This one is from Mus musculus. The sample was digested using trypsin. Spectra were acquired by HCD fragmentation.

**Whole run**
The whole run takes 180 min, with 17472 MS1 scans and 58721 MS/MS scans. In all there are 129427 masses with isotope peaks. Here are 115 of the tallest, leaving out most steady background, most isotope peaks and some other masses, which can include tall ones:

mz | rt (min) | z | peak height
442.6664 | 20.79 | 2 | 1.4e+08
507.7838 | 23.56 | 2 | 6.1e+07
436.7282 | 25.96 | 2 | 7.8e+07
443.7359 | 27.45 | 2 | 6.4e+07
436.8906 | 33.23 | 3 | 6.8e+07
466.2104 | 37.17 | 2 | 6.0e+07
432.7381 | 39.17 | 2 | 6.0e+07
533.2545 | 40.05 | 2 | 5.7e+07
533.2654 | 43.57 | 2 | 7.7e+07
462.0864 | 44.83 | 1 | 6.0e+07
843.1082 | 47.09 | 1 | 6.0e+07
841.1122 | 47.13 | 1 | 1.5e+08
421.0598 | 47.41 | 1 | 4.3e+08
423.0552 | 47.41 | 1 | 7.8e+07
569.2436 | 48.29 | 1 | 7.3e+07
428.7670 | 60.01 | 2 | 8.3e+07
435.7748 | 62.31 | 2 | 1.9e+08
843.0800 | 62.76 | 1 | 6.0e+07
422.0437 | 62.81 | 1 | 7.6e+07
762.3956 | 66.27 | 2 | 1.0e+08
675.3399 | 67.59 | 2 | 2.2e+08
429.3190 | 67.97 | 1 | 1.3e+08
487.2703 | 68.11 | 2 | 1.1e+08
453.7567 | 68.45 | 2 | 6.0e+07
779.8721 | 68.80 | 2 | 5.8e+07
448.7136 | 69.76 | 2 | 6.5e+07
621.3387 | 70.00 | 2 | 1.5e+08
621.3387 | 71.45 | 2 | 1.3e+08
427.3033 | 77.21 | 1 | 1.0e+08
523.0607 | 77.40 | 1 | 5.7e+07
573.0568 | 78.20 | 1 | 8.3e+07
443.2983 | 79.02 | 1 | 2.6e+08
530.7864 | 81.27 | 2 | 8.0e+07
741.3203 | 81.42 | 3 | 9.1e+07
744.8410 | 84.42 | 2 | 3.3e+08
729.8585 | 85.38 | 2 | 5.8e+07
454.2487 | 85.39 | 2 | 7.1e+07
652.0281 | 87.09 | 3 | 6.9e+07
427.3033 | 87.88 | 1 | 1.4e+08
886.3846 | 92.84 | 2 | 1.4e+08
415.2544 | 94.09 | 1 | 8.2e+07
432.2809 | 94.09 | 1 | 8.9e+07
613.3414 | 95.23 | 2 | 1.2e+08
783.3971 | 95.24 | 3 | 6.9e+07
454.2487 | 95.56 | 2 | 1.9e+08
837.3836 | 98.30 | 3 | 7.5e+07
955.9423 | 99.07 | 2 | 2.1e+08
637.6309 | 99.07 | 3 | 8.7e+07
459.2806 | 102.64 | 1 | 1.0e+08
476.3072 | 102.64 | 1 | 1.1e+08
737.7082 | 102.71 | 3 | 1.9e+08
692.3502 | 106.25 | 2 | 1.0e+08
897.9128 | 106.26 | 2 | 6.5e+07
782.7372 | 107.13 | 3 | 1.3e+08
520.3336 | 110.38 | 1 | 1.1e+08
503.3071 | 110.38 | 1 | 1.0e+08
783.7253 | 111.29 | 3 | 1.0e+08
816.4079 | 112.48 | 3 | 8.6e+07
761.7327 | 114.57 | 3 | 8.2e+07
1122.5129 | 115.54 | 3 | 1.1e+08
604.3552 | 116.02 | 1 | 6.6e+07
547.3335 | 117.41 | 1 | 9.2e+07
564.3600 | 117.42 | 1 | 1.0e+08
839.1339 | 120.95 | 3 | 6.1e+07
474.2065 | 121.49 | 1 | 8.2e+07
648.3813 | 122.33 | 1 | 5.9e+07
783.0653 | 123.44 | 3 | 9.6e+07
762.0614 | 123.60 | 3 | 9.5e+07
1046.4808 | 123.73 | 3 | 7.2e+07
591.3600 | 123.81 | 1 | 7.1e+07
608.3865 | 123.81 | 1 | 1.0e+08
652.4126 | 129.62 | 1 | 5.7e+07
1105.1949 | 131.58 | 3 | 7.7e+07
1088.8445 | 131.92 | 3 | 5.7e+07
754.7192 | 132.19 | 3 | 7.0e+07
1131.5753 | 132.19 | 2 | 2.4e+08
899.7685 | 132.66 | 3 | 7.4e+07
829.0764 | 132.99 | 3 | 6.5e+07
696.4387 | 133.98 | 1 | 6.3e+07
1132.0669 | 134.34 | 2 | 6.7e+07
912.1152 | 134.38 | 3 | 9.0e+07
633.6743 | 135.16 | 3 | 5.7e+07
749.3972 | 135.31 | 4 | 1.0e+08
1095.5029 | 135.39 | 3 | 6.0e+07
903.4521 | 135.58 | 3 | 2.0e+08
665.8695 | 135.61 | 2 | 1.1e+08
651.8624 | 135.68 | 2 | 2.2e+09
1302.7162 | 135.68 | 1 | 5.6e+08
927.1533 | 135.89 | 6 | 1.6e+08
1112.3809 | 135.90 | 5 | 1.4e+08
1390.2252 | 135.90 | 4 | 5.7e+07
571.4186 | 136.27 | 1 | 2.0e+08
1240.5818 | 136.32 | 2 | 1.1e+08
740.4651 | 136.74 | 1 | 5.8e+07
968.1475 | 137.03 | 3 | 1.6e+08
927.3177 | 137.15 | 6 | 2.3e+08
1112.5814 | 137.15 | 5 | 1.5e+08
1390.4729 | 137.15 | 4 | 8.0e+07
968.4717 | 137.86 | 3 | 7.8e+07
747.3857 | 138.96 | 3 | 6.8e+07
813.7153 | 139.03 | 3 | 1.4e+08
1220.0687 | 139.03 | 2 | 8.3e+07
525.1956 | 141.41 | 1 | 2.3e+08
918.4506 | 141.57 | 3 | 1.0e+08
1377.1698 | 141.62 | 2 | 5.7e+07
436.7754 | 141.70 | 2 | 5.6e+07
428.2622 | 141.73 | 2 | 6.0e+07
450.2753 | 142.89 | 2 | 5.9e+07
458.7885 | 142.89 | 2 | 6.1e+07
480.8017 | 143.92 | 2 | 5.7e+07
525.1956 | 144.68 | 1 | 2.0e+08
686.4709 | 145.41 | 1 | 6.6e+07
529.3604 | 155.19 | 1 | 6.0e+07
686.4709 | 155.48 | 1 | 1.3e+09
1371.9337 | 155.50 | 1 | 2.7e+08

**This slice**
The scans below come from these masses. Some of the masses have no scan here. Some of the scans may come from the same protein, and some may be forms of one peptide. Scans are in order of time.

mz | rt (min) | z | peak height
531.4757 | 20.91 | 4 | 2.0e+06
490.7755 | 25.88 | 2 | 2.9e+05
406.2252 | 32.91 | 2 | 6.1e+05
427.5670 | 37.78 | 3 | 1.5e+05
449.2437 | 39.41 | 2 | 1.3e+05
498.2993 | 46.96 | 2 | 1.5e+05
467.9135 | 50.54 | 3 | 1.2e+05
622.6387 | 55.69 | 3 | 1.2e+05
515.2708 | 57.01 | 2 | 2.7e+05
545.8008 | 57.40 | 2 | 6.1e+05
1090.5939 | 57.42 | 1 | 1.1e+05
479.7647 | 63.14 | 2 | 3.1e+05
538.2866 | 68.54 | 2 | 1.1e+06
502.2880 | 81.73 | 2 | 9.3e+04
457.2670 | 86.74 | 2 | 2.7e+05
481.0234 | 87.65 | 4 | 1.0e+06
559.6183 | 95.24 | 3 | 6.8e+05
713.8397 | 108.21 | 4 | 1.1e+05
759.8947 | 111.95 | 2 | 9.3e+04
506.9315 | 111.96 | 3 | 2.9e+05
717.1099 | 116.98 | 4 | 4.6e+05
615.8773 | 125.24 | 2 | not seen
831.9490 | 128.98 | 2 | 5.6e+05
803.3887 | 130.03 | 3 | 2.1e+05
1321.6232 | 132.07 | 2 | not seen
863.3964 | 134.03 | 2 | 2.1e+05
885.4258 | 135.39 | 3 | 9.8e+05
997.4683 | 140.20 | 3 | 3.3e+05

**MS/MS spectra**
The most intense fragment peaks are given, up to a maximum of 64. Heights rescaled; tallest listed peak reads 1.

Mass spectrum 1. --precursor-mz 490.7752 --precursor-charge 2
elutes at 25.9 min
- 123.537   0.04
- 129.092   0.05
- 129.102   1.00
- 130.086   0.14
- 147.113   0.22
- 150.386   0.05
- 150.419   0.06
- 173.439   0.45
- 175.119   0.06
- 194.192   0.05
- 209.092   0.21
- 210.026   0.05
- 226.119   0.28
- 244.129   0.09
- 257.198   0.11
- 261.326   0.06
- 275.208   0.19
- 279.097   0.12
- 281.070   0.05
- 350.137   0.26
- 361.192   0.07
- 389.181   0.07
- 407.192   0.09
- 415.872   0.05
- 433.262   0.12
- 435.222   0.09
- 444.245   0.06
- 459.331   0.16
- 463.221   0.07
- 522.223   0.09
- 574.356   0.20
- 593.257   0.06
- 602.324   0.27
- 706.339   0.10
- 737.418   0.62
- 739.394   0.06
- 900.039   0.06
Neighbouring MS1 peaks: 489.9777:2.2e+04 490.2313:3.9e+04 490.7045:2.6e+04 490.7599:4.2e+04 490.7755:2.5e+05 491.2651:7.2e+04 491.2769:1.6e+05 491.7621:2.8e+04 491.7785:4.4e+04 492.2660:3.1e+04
Candidate: DKYDAIKK, secure, 99%
Protein: Piwi-like protein 1 (Piwil1, Q9JMB7)
Peak identities:
129.102,y1-H2O
737.418,y6
226.119,b2-H2O
350.137,internal YDA
147.113,y1
574.356,y5
275.208,y2
459.331,y4
130.086,y1-NH3
433.262,y7++
279.097,internal YD
257.198,y2-H2O
706.339,b6
244.129,b2
522.223,b4
407.192,b3
389.181,b3-H2O
463.221,internal YDAI
593.257,b5

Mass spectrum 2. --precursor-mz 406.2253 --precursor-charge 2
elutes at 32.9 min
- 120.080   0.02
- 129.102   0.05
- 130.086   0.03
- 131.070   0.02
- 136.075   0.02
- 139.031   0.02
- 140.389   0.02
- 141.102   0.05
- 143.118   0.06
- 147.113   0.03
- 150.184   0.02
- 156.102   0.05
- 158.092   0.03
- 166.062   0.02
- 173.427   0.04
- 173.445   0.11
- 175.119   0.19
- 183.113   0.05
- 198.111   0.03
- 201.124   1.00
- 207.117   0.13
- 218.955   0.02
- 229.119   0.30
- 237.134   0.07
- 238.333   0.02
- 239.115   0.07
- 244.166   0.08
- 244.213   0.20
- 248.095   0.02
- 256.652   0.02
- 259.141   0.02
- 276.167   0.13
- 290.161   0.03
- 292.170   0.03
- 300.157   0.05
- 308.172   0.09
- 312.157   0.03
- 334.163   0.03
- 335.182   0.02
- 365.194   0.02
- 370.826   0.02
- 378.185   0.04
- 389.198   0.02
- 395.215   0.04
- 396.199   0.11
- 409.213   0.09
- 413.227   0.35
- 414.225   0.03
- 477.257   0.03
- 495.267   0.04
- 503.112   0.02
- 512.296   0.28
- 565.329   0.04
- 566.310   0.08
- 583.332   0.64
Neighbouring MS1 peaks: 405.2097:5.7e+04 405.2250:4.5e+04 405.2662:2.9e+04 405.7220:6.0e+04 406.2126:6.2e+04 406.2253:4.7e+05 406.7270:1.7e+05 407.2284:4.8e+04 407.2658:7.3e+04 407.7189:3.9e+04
Candidate: DLAVHTR, secure, 99%
Protein: Piwi-like protein 1 (Piwil1, Q9JMB7)
Peak identities:
201.124,a2
583.332,y5
413.227,y3
229.119,b2
512.296,y4
175.119,y1
276.167,y2
396.199,y3-NH3
308.172,internal AVH
566.310,y5-NH3
239.115,internal HT
237.134,internal VH
300.157,b3
395.215,y3-H2O
495.267,y4-NH3
292.170,y5++
158.092,y1-NH3
259.141,y2-NH3
256.652,y4++

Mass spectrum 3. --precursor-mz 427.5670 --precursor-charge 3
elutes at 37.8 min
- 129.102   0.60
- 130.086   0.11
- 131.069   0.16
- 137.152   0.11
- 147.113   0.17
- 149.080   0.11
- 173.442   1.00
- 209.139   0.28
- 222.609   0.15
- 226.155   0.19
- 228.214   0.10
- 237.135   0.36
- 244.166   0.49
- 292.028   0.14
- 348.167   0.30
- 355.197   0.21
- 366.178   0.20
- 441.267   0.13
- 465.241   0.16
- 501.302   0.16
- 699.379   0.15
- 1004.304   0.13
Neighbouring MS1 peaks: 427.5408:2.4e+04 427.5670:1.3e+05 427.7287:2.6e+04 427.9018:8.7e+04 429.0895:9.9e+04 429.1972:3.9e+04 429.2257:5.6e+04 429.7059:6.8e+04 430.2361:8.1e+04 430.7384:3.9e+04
Candidate: HVEVDSLKEPK, secure, 99%
Protein: Espin (Espn, Q9ET47)
Peak identities:
129.102,y1-H2O
244.166,y2
237.135,b2
348.167,b3-H2O
209.139,a2
355.197,y3-H2O
366.178,b3
226.155,y2-H2O
147.113,y1
501.302,y4
465.241,b4
130.086,y1-NH3

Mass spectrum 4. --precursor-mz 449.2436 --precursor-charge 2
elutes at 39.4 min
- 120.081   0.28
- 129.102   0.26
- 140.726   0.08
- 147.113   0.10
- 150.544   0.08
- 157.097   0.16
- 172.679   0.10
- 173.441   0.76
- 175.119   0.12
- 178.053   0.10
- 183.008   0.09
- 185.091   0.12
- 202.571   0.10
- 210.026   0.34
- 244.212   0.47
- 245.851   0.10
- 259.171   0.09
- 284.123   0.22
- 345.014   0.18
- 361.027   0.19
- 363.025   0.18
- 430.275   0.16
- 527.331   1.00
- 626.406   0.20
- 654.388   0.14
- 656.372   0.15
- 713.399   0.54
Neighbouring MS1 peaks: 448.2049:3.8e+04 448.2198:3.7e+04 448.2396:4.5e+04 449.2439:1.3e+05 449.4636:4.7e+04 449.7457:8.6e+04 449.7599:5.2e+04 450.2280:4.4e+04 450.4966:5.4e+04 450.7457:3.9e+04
Candidate: SPGEPLAAR, secure, 99%
Protein: Espin (Espn, Q9ET47)
Peak identities:
527.331,y5
713.399,y7
284.123,internal PGE
430.275,y4
157.097,a2
656.372,y6
175.119,y1
185.091,b2

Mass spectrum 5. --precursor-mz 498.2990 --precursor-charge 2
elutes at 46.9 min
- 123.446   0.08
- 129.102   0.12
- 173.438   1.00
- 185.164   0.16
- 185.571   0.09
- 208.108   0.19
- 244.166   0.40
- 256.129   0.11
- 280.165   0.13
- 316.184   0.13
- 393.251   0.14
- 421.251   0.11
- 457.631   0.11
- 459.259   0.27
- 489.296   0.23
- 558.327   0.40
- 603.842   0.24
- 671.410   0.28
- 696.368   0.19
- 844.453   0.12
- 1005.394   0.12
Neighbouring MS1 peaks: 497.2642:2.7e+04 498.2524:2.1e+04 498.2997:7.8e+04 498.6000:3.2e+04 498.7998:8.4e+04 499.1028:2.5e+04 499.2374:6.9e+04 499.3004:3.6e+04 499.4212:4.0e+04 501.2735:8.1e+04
Candidate: QPVLVSQPK, secure, 99%
Protein: Piwi-like protein 1 (Piwil1, Q9JMB7)
Peak identities:
558.327,y5
244.166,y2
671.410,y6
459.259,y4
489.296,parent-H2O++
208.108,b2-H2O
129.102,y1-H2O
421.251,b4-NH3

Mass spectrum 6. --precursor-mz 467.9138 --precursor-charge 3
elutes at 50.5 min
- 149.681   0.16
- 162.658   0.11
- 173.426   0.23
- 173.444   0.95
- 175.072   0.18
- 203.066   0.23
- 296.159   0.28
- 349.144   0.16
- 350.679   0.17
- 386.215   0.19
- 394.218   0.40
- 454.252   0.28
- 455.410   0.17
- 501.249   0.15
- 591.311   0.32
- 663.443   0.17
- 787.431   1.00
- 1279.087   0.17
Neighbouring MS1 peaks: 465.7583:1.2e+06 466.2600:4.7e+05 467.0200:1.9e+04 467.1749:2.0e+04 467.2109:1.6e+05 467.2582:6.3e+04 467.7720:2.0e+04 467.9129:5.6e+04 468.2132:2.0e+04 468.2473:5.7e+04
Candidate: DSLDALPVHHAAR, probable, 90%
Protein: Espin (Espn, Q9ET47)
Peak identities:
787.431,y7
394.218,y7++
591.311,y5
454.252,y4
296.159,y5++
203.066,b2
175.072,a2

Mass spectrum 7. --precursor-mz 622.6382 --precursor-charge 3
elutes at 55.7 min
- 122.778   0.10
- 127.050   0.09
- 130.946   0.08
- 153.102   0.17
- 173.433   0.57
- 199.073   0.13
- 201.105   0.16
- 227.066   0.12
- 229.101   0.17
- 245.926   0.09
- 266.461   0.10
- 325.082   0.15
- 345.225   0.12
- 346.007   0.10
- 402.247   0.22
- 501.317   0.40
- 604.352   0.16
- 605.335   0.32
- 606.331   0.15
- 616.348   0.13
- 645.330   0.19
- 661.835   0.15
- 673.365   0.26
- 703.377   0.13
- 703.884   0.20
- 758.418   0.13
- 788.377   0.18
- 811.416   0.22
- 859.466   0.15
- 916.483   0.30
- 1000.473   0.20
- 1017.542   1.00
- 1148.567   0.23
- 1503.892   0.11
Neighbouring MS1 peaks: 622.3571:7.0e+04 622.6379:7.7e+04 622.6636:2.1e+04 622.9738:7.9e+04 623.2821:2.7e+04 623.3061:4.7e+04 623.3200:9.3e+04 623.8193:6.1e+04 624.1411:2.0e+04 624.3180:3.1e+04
Candidate: not identified

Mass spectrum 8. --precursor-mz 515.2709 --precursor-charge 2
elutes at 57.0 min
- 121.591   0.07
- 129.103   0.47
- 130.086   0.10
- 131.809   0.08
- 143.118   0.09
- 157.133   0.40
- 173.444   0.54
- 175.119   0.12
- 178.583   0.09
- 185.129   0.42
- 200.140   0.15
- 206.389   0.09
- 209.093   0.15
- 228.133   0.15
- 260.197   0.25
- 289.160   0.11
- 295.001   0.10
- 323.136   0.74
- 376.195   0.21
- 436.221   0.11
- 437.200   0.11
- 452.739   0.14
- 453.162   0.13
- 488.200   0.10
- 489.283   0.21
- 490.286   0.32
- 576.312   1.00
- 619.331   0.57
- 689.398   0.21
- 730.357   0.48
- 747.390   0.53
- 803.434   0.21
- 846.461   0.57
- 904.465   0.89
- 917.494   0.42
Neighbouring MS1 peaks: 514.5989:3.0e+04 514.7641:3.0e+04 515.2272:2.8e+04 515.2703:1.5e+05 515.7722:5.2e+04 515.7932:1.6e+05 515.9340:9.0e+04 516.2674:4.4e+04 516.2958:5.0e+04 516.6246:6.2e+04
Candidate: EPNLSLSNR, secure, 99%
Protein: Piwi-like protein 1 (Piwil1, Q9JMB7)
Peak identities:
576.312,y5
323.136,b3-H2O
489.283,y4
689.398,y6
803.434,y7
376.195,y3
209.093,b2-H2O
175.119,y1
437.200,b4-NH3
436.221,b4-H2O
289.160,y2
Probably mixed in: LAVQETELK (2+, m/z 515.79): b2 185.129, y2 260.197, y4 490.286, y5 619.331, y6 747.390, y7 846.461, y8 917.494

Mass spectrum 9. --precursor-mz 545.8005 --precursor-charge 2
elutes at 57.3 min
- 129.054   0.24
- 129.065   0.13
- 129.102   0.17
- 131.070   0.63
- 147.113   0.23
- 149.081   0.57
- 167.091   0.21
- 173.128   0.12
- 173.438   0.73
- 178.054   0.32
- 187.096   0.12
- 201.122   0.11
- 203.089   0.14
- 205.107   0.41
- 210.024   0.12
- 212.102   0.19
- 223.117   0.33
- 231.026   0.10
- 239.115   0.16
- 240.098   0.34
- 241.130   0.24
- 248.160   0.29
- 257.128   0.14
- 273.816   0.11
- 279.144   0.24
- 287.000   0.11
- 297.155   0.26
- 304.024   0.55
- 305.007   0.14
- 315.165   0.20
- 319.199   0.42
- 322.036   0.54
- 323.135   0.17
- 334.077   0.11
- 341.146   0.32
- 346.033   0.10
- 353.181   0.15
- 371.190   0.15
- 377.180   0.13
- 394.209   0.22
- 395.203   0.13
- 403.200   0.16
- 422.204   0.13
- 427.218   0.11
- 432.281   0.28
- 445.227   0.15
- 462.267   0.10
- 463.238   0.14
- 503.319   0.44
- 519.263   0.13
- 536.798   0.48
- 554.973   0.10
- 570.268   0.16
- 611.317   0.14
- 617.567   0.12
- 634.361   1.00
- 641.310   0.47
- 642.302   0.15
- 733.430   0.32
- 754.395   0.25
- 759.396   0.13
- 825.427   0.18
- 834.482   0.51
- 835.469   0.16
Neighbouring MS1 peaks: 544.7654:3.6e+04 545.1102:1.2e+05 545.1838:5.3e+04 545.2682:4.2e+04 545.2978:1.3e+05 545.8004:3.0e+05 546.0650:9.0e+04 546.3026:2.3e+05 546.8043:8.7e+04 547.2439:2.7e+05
Candidate: QQTVMAIATK, secure, 99%
Protein: Piwi-like protein 1 (Piwil1, Q9JMB7)
Peak identities:
634.361,y6
834.482,y8
536.798,parent-H2O++
641.310,b6-H2O
503.319,y5
319.199,y3
240.098,b2-NH3
341.146,b3-NH3
733.430,y7
248.160,y2
432.281,y4
754.395,b7-H2O
147.113,y1
825.427,b8-H2O
129.102,y1-H2O
570.268,b5-H2O
239.115,b2-H2O
403.200,internal TVMA
642.302,b6-NH3
257.128,b2

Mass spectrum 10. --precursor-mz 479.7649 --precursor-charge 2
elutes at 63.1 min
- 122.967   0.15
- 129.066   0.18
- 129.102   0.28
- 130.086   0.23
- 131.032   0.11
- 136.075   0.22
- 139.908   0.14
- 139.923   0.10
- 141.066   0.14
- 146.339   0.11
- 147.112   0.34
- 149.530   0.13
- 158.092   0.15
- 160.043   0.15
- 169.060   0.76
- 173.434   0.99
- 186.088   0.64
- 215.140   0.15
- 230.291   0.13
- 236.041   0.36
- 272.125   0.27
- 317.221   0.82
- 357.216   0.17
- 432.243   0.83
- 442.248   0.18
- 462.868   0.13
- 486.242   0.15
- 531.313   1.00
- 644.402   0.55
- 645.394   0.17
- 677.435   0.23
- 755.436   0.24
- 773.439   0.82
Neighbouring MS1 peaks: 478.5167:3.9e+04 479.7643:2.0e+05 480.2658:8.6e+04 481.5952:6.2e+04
Candidate: GQELVDGLK, secure, 99%
Protein: Piwi-like protein 1 (Piwil1, Q9JMB7)
Peak identities:
531.313,y5
432.243,y4
773.439,y7
317.221,y3
169.060,b2-NH3
186.088,b2
644.402,y6
147.112,y1
129.102,y1-H2O
272.125,internal VDG
755.436,y7-H2O
130.086,y1-NH3
442.248,y8-H2O++
158.092,a2

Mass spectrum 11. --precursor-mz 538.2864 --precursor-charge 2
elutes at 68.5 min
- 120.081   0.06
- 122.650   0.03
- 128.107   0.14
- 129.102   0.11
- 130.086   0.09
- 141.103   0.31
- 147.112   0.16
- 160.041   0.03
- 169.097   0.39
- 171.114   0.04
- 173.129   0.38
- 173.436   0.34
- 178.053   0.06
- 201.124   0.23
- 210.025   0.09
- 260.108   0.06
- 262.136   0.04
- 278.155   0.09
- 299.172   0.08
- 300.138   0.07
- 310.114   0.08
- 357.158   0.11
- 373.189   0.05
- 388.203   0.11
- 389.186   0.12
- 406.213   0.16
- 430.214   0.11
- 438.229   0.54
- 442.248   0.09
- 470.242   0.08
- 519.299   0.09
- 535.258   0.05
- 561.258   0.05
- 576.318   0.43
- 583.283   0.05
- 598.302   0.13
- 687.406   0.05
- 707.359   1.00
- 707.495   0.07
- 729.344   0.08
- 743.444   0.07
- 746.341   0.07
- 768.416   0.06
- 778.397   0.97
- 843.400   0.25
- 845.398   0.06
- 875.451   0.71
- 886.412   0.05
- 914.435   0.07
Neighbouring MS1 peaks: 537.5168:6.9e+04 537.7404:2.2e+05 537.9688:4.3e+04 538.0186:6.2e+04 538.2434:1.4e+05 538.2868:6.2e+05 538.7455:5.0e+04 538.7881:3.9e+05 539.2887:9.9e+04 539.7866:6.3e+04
Candidate: VTPAMGIQMK, secure, 99%
Protein: Piwi-like protein 1 (Piwil1, Q9JMB7)
Peak identities:
707.359,y6
778.397,y7
875.451,y8
438.229,y8++
576.318,y5
169.097,internal PA
173.129,a2
141.103,internal PA-CO
201.124,b2
406.213,y3
147.112,y1
598.302,internal PAMGIQ
389.186,y3-NH3
388.203,y3-H2O
430.214,internal MGIQ
357.158,internal PAMG
129.102,y1-H2O
519.299,y4
278.155,y2
130.086,y1-NH3
299.172,internal GIQ
470.242,internal PAMGI
300.138,internal PAM
260.108,internal QM
373.189,internal IQM
171.114,internal GI

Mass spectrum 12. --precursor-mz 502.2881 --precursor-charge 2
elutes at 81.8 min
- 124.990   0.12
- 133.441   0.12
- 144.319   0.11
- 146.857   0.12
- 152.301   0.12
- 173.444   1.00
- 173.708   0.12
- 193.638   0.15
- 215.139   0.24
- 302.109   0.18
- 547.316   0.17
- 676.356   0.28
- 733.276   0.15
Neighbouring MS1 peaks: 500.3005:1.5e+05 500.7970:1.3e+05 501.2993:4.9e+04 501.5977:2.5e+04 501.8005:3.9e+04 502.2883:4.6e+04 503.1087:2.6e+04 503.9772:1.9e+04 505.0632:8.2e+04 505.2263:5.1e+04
Candidate: LTLELADTK, probable, 90%
Protein: Progesterone immunomodulatory binding factor 1 (Pibf1, E9Q6K3)
Peak identities:
676.356,y6
215.139,b2
547.316,y5

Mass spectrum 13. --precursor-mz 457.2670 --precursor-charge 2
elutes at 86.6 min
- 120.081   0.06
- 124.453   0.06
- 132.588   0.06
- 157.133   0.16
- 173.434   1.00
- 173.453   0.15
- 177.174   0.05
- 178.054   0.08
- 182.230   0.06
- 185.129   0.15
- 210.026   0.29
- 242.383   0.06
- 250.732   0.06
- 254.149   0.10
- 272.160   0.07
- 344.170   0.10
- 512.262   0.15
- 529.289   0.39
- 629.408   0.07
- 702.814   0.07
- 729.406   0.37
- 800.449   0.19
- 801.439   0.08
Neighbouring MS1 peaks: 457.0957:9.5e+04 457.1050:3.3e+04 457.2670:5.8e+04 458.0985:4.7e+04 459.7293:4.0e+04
Candidate: LASLPAWR, secure, 99%
Protein: Espin (Espn, Q9ET47)
Peak identities:
529.289,y4
729.406,y6
800.449,y7
157.133,a2
185.129,b2
512.262,y4-NH3
254.149,b3-H2O
344.170,y2-NH3
272.160,b3

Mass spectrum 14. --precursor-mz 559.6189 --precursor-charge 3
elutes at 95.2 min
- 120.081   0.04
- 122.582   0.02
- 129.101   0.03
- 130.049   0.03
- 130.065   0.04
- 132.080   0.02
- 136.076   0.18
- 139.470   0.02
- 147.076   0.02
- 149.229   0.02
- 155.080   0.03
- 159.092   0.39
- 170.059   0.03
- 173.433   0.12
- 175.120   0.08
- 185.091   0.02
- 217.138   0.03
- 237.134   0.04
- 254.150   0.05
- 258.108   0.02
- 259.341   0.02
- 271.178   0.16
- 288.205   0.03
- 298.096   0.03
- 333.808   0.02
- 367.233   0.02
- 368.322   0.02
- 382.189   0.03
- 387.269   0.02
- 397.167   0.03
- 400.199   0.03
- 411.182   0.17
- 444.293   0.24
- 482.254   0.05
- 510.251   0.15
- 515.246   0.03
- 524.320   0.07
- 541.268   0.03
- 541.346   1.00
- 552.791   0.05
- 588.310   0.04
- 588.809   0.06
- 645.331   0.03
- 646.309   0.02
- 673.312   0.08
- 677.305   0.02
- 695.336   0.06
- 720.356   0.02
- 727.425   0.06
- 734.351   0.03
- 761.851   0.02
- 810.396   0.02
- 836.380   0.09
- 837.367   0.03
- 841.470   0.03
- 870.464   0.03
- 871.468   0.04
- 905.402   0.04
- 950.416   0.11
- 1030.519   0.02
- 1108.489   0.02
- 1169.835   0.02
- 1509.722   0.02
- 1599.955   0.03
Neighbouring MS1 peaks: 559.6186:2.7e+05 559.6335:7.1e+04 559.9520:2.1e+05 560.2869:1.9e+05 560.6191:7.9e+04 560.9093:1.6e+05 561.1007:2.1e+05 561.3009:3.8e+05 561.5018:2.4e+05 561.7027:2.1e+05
Candidate: LC[Carbamidomethyl]HVYYNWPGVIR, secure, 99%
Protein: Piwi-like protein 1 (Piwil1, Q9JMB7)
Peak identities:
541.346,y5
159.092,Imm-W
444.293,y4
136.076,Imm-Y
411.182,b3
271.178,y5++
510.251,b4
950.416,b7
836.380,b6
175.120,y1
673.312,b5
524.320,y5-NH3
727.425,y6
695.336,b11++
482.254,a4
254.150,internal PGV
237.134,internal HV
841.470,y7
298.096,internal C[Carbamidomethyl]H
400.199,internal HVY
155.080,internal PG
397.167,internal C[Carbamidomethyl]HV
288.205,y2
387.269,y3
367.233,internal PGVI

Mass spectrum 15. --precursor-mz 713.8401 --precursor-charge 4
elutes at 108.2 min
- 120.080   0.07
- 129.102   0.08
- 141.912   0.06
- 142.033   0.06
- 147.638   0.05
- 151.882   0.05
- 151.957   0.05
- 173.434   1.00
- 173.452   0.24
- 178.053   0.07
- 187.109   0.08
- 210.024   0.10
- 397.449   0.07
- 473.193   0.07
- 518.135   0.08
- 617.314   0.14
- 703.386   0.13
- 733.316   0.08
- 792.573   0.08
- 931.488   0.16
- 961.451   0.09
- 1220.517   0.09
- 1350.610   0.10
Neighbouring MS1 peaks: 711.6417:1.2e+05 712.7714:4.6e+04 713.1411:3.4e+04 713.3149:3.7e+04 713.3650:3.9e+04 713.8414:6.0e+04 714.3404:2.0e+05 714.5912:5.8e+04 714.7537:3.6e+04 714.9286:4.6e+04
Candidate: VKVDNFLDLEDVDMEEESKPQMNK, uncertain, 60%
Protein: Intraflagellar transport-associated protein (Iftap, Q9CQI4), if the peptide is right
Peak identities:
931.488,b8
617.314,y5
703.386,b6
1350.610,y11
961.451,y16++
129.102,y1-H2O
733.316,y12++
473.193,internal DLED
120.080,Imm-F

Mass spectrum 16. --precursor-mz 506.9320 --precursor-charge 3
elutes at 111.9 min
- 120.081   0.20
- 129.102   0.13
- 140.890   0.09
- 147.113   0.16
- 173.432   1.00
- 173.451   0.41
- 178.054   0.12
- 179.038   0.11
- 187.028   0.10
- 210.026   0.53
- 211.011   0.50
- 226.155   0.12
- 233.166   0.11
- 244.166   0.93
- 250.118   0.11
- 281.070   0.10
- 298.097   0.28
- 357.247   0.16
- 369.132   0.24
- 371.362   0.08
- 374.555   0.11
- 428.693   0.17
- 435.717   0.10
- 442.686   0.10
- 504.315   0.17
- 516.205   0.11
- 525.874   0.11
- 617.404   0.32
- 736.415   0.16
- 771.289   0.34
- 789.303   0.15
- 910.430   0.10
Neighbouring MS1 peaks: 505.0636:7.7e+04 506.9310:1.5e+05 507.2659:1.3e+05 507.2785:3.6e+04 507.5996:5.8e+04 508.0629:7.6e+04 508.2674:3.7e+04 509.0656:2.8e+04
Candidate: C[Carbamidomethyl]HAFDGTILFLPK, secure, 99%
Protein: Piwi-like protein 1 (Piwil1, Q9JMB7)
Peak identities:
244.166,y2
771.289,b7-H2O
617.404,y5
298.097,b2
369.132,b3
120.081,Imm-F
504.315,y4
357.247,y3
147.113,y1
789.303,b7
129.102,y1-H2O
226.155,y2-H2O
516.205,b4
442.686,b8-H2O++

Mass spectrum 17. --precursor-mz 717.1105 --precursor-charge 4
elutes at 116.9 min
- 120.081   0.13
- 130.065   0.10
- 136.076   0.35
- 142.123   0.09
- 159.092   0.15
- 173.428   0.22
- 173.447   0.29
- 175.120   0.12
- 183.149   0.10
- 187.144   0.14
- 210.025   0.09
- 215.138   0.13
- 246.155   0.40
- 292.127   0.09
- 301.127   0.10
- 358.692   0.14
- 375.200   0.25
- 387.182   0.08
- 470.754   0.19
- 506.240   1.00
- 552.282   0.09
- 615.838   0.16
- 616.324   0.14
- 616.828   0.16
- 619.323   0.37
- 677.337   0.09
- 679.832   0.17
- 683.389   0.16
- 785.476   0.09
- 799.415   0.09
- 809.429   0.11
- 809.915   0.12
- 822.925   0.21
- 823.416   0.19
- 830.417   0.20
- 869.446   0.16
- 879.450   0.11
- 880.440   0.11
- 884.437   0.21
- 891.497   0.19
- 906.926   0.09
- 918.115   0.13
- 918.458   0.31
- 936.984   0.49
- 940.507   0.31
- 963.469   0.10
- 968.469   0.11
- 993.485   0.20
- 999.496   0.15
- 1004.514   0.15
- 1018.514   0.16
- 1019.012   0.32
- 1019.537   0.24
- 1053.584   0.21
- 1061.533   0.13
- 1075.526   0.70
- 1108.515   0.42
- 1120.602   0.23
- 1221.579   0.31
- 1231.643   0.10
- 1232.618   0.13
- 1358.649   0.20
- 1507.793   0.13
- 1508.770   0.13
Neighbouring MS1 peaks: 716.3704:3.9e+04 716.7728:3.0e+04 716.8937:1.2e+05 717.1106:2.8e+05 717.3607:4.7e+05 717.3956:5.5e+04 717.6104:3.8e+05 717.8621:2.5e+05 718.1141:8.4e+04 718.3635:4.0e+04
Candidate: LTSRPQWALYQYHIDYNPLMEAR, secure, 99%
Protein: Piwi-like protein 1 (Piwil1, Q9JMB7)
Peak identities:
506.240,y4
1075.526,b17++
936.984,b15++
1108.515,y9
246.155,y2
619.323,y5
136.076,Imm-Y
1019.012,b16++ isotope
918.458,y22+++ isotope
1221.579,y10
940.507,b8
375.200,y3
1053.584,b9
884.437,y21+++
822.925,b13++
830.417,y7
993.485,y8
1358.649,y11
470.754,b8++
679.832,y11++
683.389,b6
1018.514,b16++
159.092,Imm-W
187.144,a2
358.692,y6++
215.138,b2
1507.793,b12
918.115,y22+++
175.120,y1
879.450,b14++
963.469,y15++
906.926,y14++

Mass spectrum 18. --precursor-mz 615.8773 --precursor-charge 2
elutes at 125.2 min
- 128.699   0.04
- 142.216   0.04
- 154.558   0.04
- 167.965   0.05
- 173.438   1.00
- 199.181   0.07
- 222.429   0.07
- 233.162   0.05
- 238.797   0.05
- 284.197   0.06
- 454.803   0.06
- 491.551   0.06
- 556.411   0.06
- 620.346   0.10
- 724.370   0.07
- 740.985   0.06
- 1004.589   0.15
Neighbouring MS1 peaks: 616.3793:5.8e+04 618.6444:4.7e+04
Candidate: LIGITLPTFQK, probable, 90%
Protein: Coiled-coil domain-containing protein 183 (Ccdc183, A2AJB1)
Peak identities:
1004.589,y9
620.346,y5
199.181,a2
284.197,b3

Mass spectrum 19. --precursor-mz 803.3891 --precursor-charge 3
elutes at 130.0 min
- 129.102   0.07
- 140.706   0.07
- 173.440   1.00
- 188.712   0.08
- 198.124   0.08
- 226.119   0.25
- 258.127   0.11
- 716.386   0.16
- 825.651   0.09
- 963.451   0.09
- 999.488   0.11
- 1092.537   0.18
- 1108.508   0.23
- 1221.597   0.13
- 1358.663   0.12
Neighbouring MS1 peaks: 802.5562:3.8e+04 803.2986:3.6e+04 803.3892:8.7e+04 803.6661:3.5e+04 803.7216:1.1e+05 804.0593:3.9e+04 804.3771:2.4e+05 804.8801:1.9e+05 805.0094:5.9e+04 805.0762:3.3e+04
Against scan 17, the neutral mass is about 457.27 Da lighter. The peaks in common include scan 17's y9, y10, y11 and y15++. Moved by the same mass: scan 17's b6 to 226.119 (b2 here).
Candidate: PQWALYQYHIDYNPLMEAR, probable, 90%
Protein: Piwi-like protein 1 (Piwil1, Q9JMB7)
Peak identities:
226.119,b2
1108.508,y9
716.386,y6
1221.597,y10
1358.663,y11
963.451,y15++
198.124,a2

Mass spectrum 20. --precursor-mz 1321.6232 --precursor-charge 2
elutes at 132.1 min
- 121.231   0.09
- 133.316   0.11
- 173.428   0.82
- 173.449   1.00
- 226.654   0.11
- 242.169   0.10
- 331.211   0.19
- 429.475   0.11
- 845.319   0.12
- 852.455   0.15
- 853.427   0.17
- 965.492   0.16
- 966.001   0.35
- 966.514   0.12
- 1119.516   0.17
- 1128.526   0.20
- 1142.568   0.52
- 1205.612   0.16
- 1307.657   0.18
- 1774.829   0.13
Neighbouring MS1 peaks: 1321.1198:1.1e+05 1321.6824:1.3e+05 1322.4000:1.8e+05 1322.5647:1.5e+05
Candidate: not identified

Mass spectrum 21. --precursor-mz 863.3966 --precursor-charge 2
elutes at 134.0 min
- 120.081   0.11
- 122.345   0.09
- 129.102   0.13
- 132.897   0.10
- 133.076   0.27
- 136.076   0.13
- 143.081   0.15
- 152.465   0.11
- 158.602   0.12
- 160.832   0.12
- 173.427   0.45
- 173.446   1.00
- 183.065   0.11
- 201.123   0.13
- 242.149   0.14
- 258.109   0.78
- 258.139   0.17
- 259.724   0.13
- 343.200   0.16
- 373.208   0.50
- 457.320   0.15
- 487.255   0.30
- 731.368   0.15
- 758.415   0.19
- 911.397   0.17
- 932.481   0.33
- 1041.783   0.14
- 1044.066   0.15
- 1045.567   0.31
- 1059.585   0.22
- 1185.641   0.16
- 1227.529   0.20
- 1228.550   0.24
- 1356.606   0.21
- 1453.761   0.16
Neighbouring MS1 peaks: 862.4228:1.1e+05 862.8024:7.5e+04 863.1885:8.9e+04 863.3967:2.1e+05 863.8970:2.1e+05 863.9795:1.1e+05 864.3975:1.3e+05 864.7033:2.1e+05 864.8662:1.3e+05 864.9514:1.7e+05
Candidate: AADLQSYMDMLNPEK, probable, 90%
Protein: Espin (Espn, Q9ET47)
Peak identities:
258.109,b3
373.208,y3
487.255,y4
1227.529,y10
731.368,y6
143.081,b2
136.076,Imm-Y
129.102,y1-H2O

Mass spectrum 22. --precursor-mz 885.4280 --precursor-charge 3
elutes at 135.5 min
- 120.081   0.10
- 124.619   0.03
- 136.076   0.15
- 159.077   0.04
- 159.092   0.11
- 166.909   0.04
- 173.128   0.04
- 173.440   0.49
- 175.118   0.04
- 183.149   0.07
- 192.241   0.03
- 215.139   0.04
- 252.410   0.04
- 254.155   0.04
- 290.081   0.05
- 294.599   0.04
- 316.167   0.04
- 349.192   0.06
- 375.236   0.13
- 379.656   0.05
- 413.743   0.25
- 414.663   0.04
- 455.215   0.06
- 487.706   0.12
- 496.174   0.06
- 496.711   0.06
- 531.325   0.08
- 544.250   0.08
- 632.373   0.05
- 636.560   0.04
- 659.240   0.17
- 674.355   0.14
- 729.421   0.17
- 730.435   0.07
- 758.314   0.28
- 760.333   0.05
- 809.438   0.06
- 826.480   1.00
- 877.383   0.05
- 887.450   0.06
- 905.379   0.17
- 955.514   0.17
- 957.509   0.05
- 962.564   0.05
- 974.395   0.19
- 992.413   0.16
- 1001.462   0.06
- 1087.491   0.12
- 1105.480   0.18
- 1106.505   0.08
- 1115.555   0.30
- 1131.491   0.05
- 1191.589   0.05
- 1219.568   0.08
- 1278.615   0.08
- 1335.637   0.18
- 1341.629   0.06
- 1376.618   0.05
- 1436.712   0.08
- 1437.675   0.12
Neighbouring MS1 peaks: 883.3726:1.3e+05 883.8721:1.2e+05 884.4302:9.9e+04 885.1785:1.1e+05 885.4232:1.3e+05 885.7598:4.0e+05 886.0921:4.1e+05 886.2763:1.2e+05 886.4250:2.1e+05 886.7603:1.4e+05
Candidate: HGGEDYVFSLLTGYC[Carbamidomethyl]EPPTGVSLR, secure, 99%
Protein: Cytochrome c1, heme protein, mitochondrial (Cyc1, Q9D0M3)
Peak identities:
826.480,y8
1115.555,y10
758.314,b7
413.743,y8++
974.395,b9-H2O
1335.637,y12
1105.480,b10
729.421,y7
955.514,y9
659.240,b6
905.379,b8
992.413,b9
136.076,Imm-Y
375.236,y3
487.706,b9-H2O++
1087.491,b10-H2O
120.081,Imm-F
1278.615,y11
531.325,y5
544.250,b10-H2O++
496.711,b9++
809.438,y8-NH3
496.174,b5
1131.491,b21-H2O++
877.383,a8
379.656,b7++
632.373,y6
290.081,internal C[Carbamidomethyl]E
215.139,internal LT
159.077,internal TG
175.118,y1

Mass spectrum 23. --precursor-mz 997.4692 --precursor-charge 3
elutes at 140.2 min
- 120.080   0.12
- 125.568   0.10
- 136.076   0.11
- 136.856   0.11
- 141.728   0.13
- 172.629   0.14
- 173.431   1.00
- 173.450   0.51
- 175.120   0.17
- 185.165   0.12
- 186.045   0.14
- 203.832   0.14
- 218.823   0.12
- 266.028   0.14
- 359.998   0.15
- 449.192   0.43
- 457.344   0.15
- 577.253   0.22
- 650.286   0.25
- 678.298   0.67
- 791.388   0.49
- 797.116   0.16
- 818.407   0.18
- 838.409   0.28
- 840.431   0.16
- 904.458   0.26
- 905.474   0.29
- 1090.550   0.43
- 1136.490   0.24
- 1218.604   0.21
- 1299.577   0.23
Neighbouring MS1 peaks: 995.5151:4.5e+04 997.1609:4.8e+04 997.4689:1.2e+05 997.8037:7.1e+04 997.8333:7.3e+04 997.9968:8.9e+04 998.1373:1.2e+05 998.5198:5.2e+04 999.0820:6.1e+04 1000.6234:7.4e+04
Candidate: N[Deamidated]GATPAHDAAATGYLSC[Carbamidomethyl]LQWLLTQGGC[Carbamidomethyl]R, favoured, 80%
Protein: Espin (Espn, Q9ET47), if the peptide is right
Peak identities:
678.298,y6
791.388,y7
1090.550,y9
449.192,y4
904.458,y8
650.286,b7
1136.490,b13
1299.577,b14
577.253,y5
1218.604,y10
175.120,y1
136.076,Imm-Y

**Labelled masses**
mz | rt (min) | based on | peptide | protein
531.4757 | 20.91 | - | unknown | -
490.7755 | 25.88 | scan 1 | DKYDAIKK | Piwil1
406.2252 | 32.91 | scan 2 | DLAVHTR | Piwil1
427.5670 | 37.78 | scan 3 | HVEVDSLKEPK | Espn
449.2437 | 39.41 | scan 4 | SPGEPLAAR | Espn
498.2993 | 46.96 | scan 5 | QPVLVSQPK | Piwil1
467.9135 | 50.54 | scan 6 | DSLDALPVHHAAR | Espn
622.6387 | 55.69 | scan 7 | unknown | -
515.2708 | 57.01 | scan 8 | EPNLSLSNR | Piwil1
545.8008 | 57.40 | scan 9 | QQTVMAIATK | Piwil1
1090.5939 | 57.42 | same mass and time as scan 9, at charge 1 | QQTVMAIATK | Piwil1
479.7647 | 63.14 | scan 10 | GQELVDGLK | Piwil1
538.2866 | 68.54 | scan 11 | VTPAMGIQMK | Piwil1
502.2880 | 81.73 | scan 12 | LTLELADTK | Pibf1
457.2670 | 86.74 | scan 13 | LASLPAWR | Espn
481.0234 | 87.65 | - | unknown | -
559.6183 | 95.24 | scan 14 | LC[Carbamidomethyl]HVYYNWPGVIR | Piwil1
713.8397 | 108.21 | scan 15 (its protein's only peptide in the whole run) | VKVDNFLDLEDVDMEEESKPQMNK (uncertain) | Iftap, if the peptide is right (rests on one peptide)
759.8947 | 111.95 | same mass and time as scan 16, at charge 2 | C[Carbamidomethyl]HAFDGTILFLPK | Piwil1
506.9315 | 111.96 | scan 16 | C[Carbamidomethyl]HAFDGTILFLPK | Piwil1
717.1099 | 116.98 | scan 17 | LTSRPQWALYQYHIDYNPLMEAR | Piwil1
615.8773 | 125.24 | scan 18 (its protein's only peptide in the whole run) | LIGITLPTFQK | Ccdc183 (rests on one peptide)
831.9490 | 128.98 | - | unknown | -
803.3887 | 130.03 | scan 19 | PQWALYQYHIDYNPLMEAR | Piwil1
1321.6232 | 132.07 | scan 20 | unknown | -
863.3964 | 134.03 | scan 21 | AADLQSYMDMLNPEK | Espn
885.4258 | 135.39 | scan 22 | HGGEDYVFSLLTGYC[Carbamidomethyl]EPPTGVSLR | Cyc1
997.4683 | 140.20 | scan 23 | N[Deamidated]GATPAHDAAATGYLSC[Carbamidomethyl]LQWLLTQGGC[Carbamidomethyl]R (uncertain) | Espn, if the peptide is right

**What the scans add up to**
- Scans 1, 2, 5, 8, 9, 10, 11, 14, 16, 17 and 19: 11 peptides of Piwi-like protein 1 (Piwil1, Q9JMB7). These scans cover residues 122-144, 161-173, 360-368, 406-412, 519-528, 567-574, 595-604, 669-677, 816-828 and 850-858 of its 862 residues.
- Scans 3, 4, 6, 13 and 21: 5 peptides of Espin (Espn, Q9ET47). These scans cover residues 33-45, 404-418, 483-493, 567-575 and 801-808 of its 871 residues. Scan 23 may belong here too.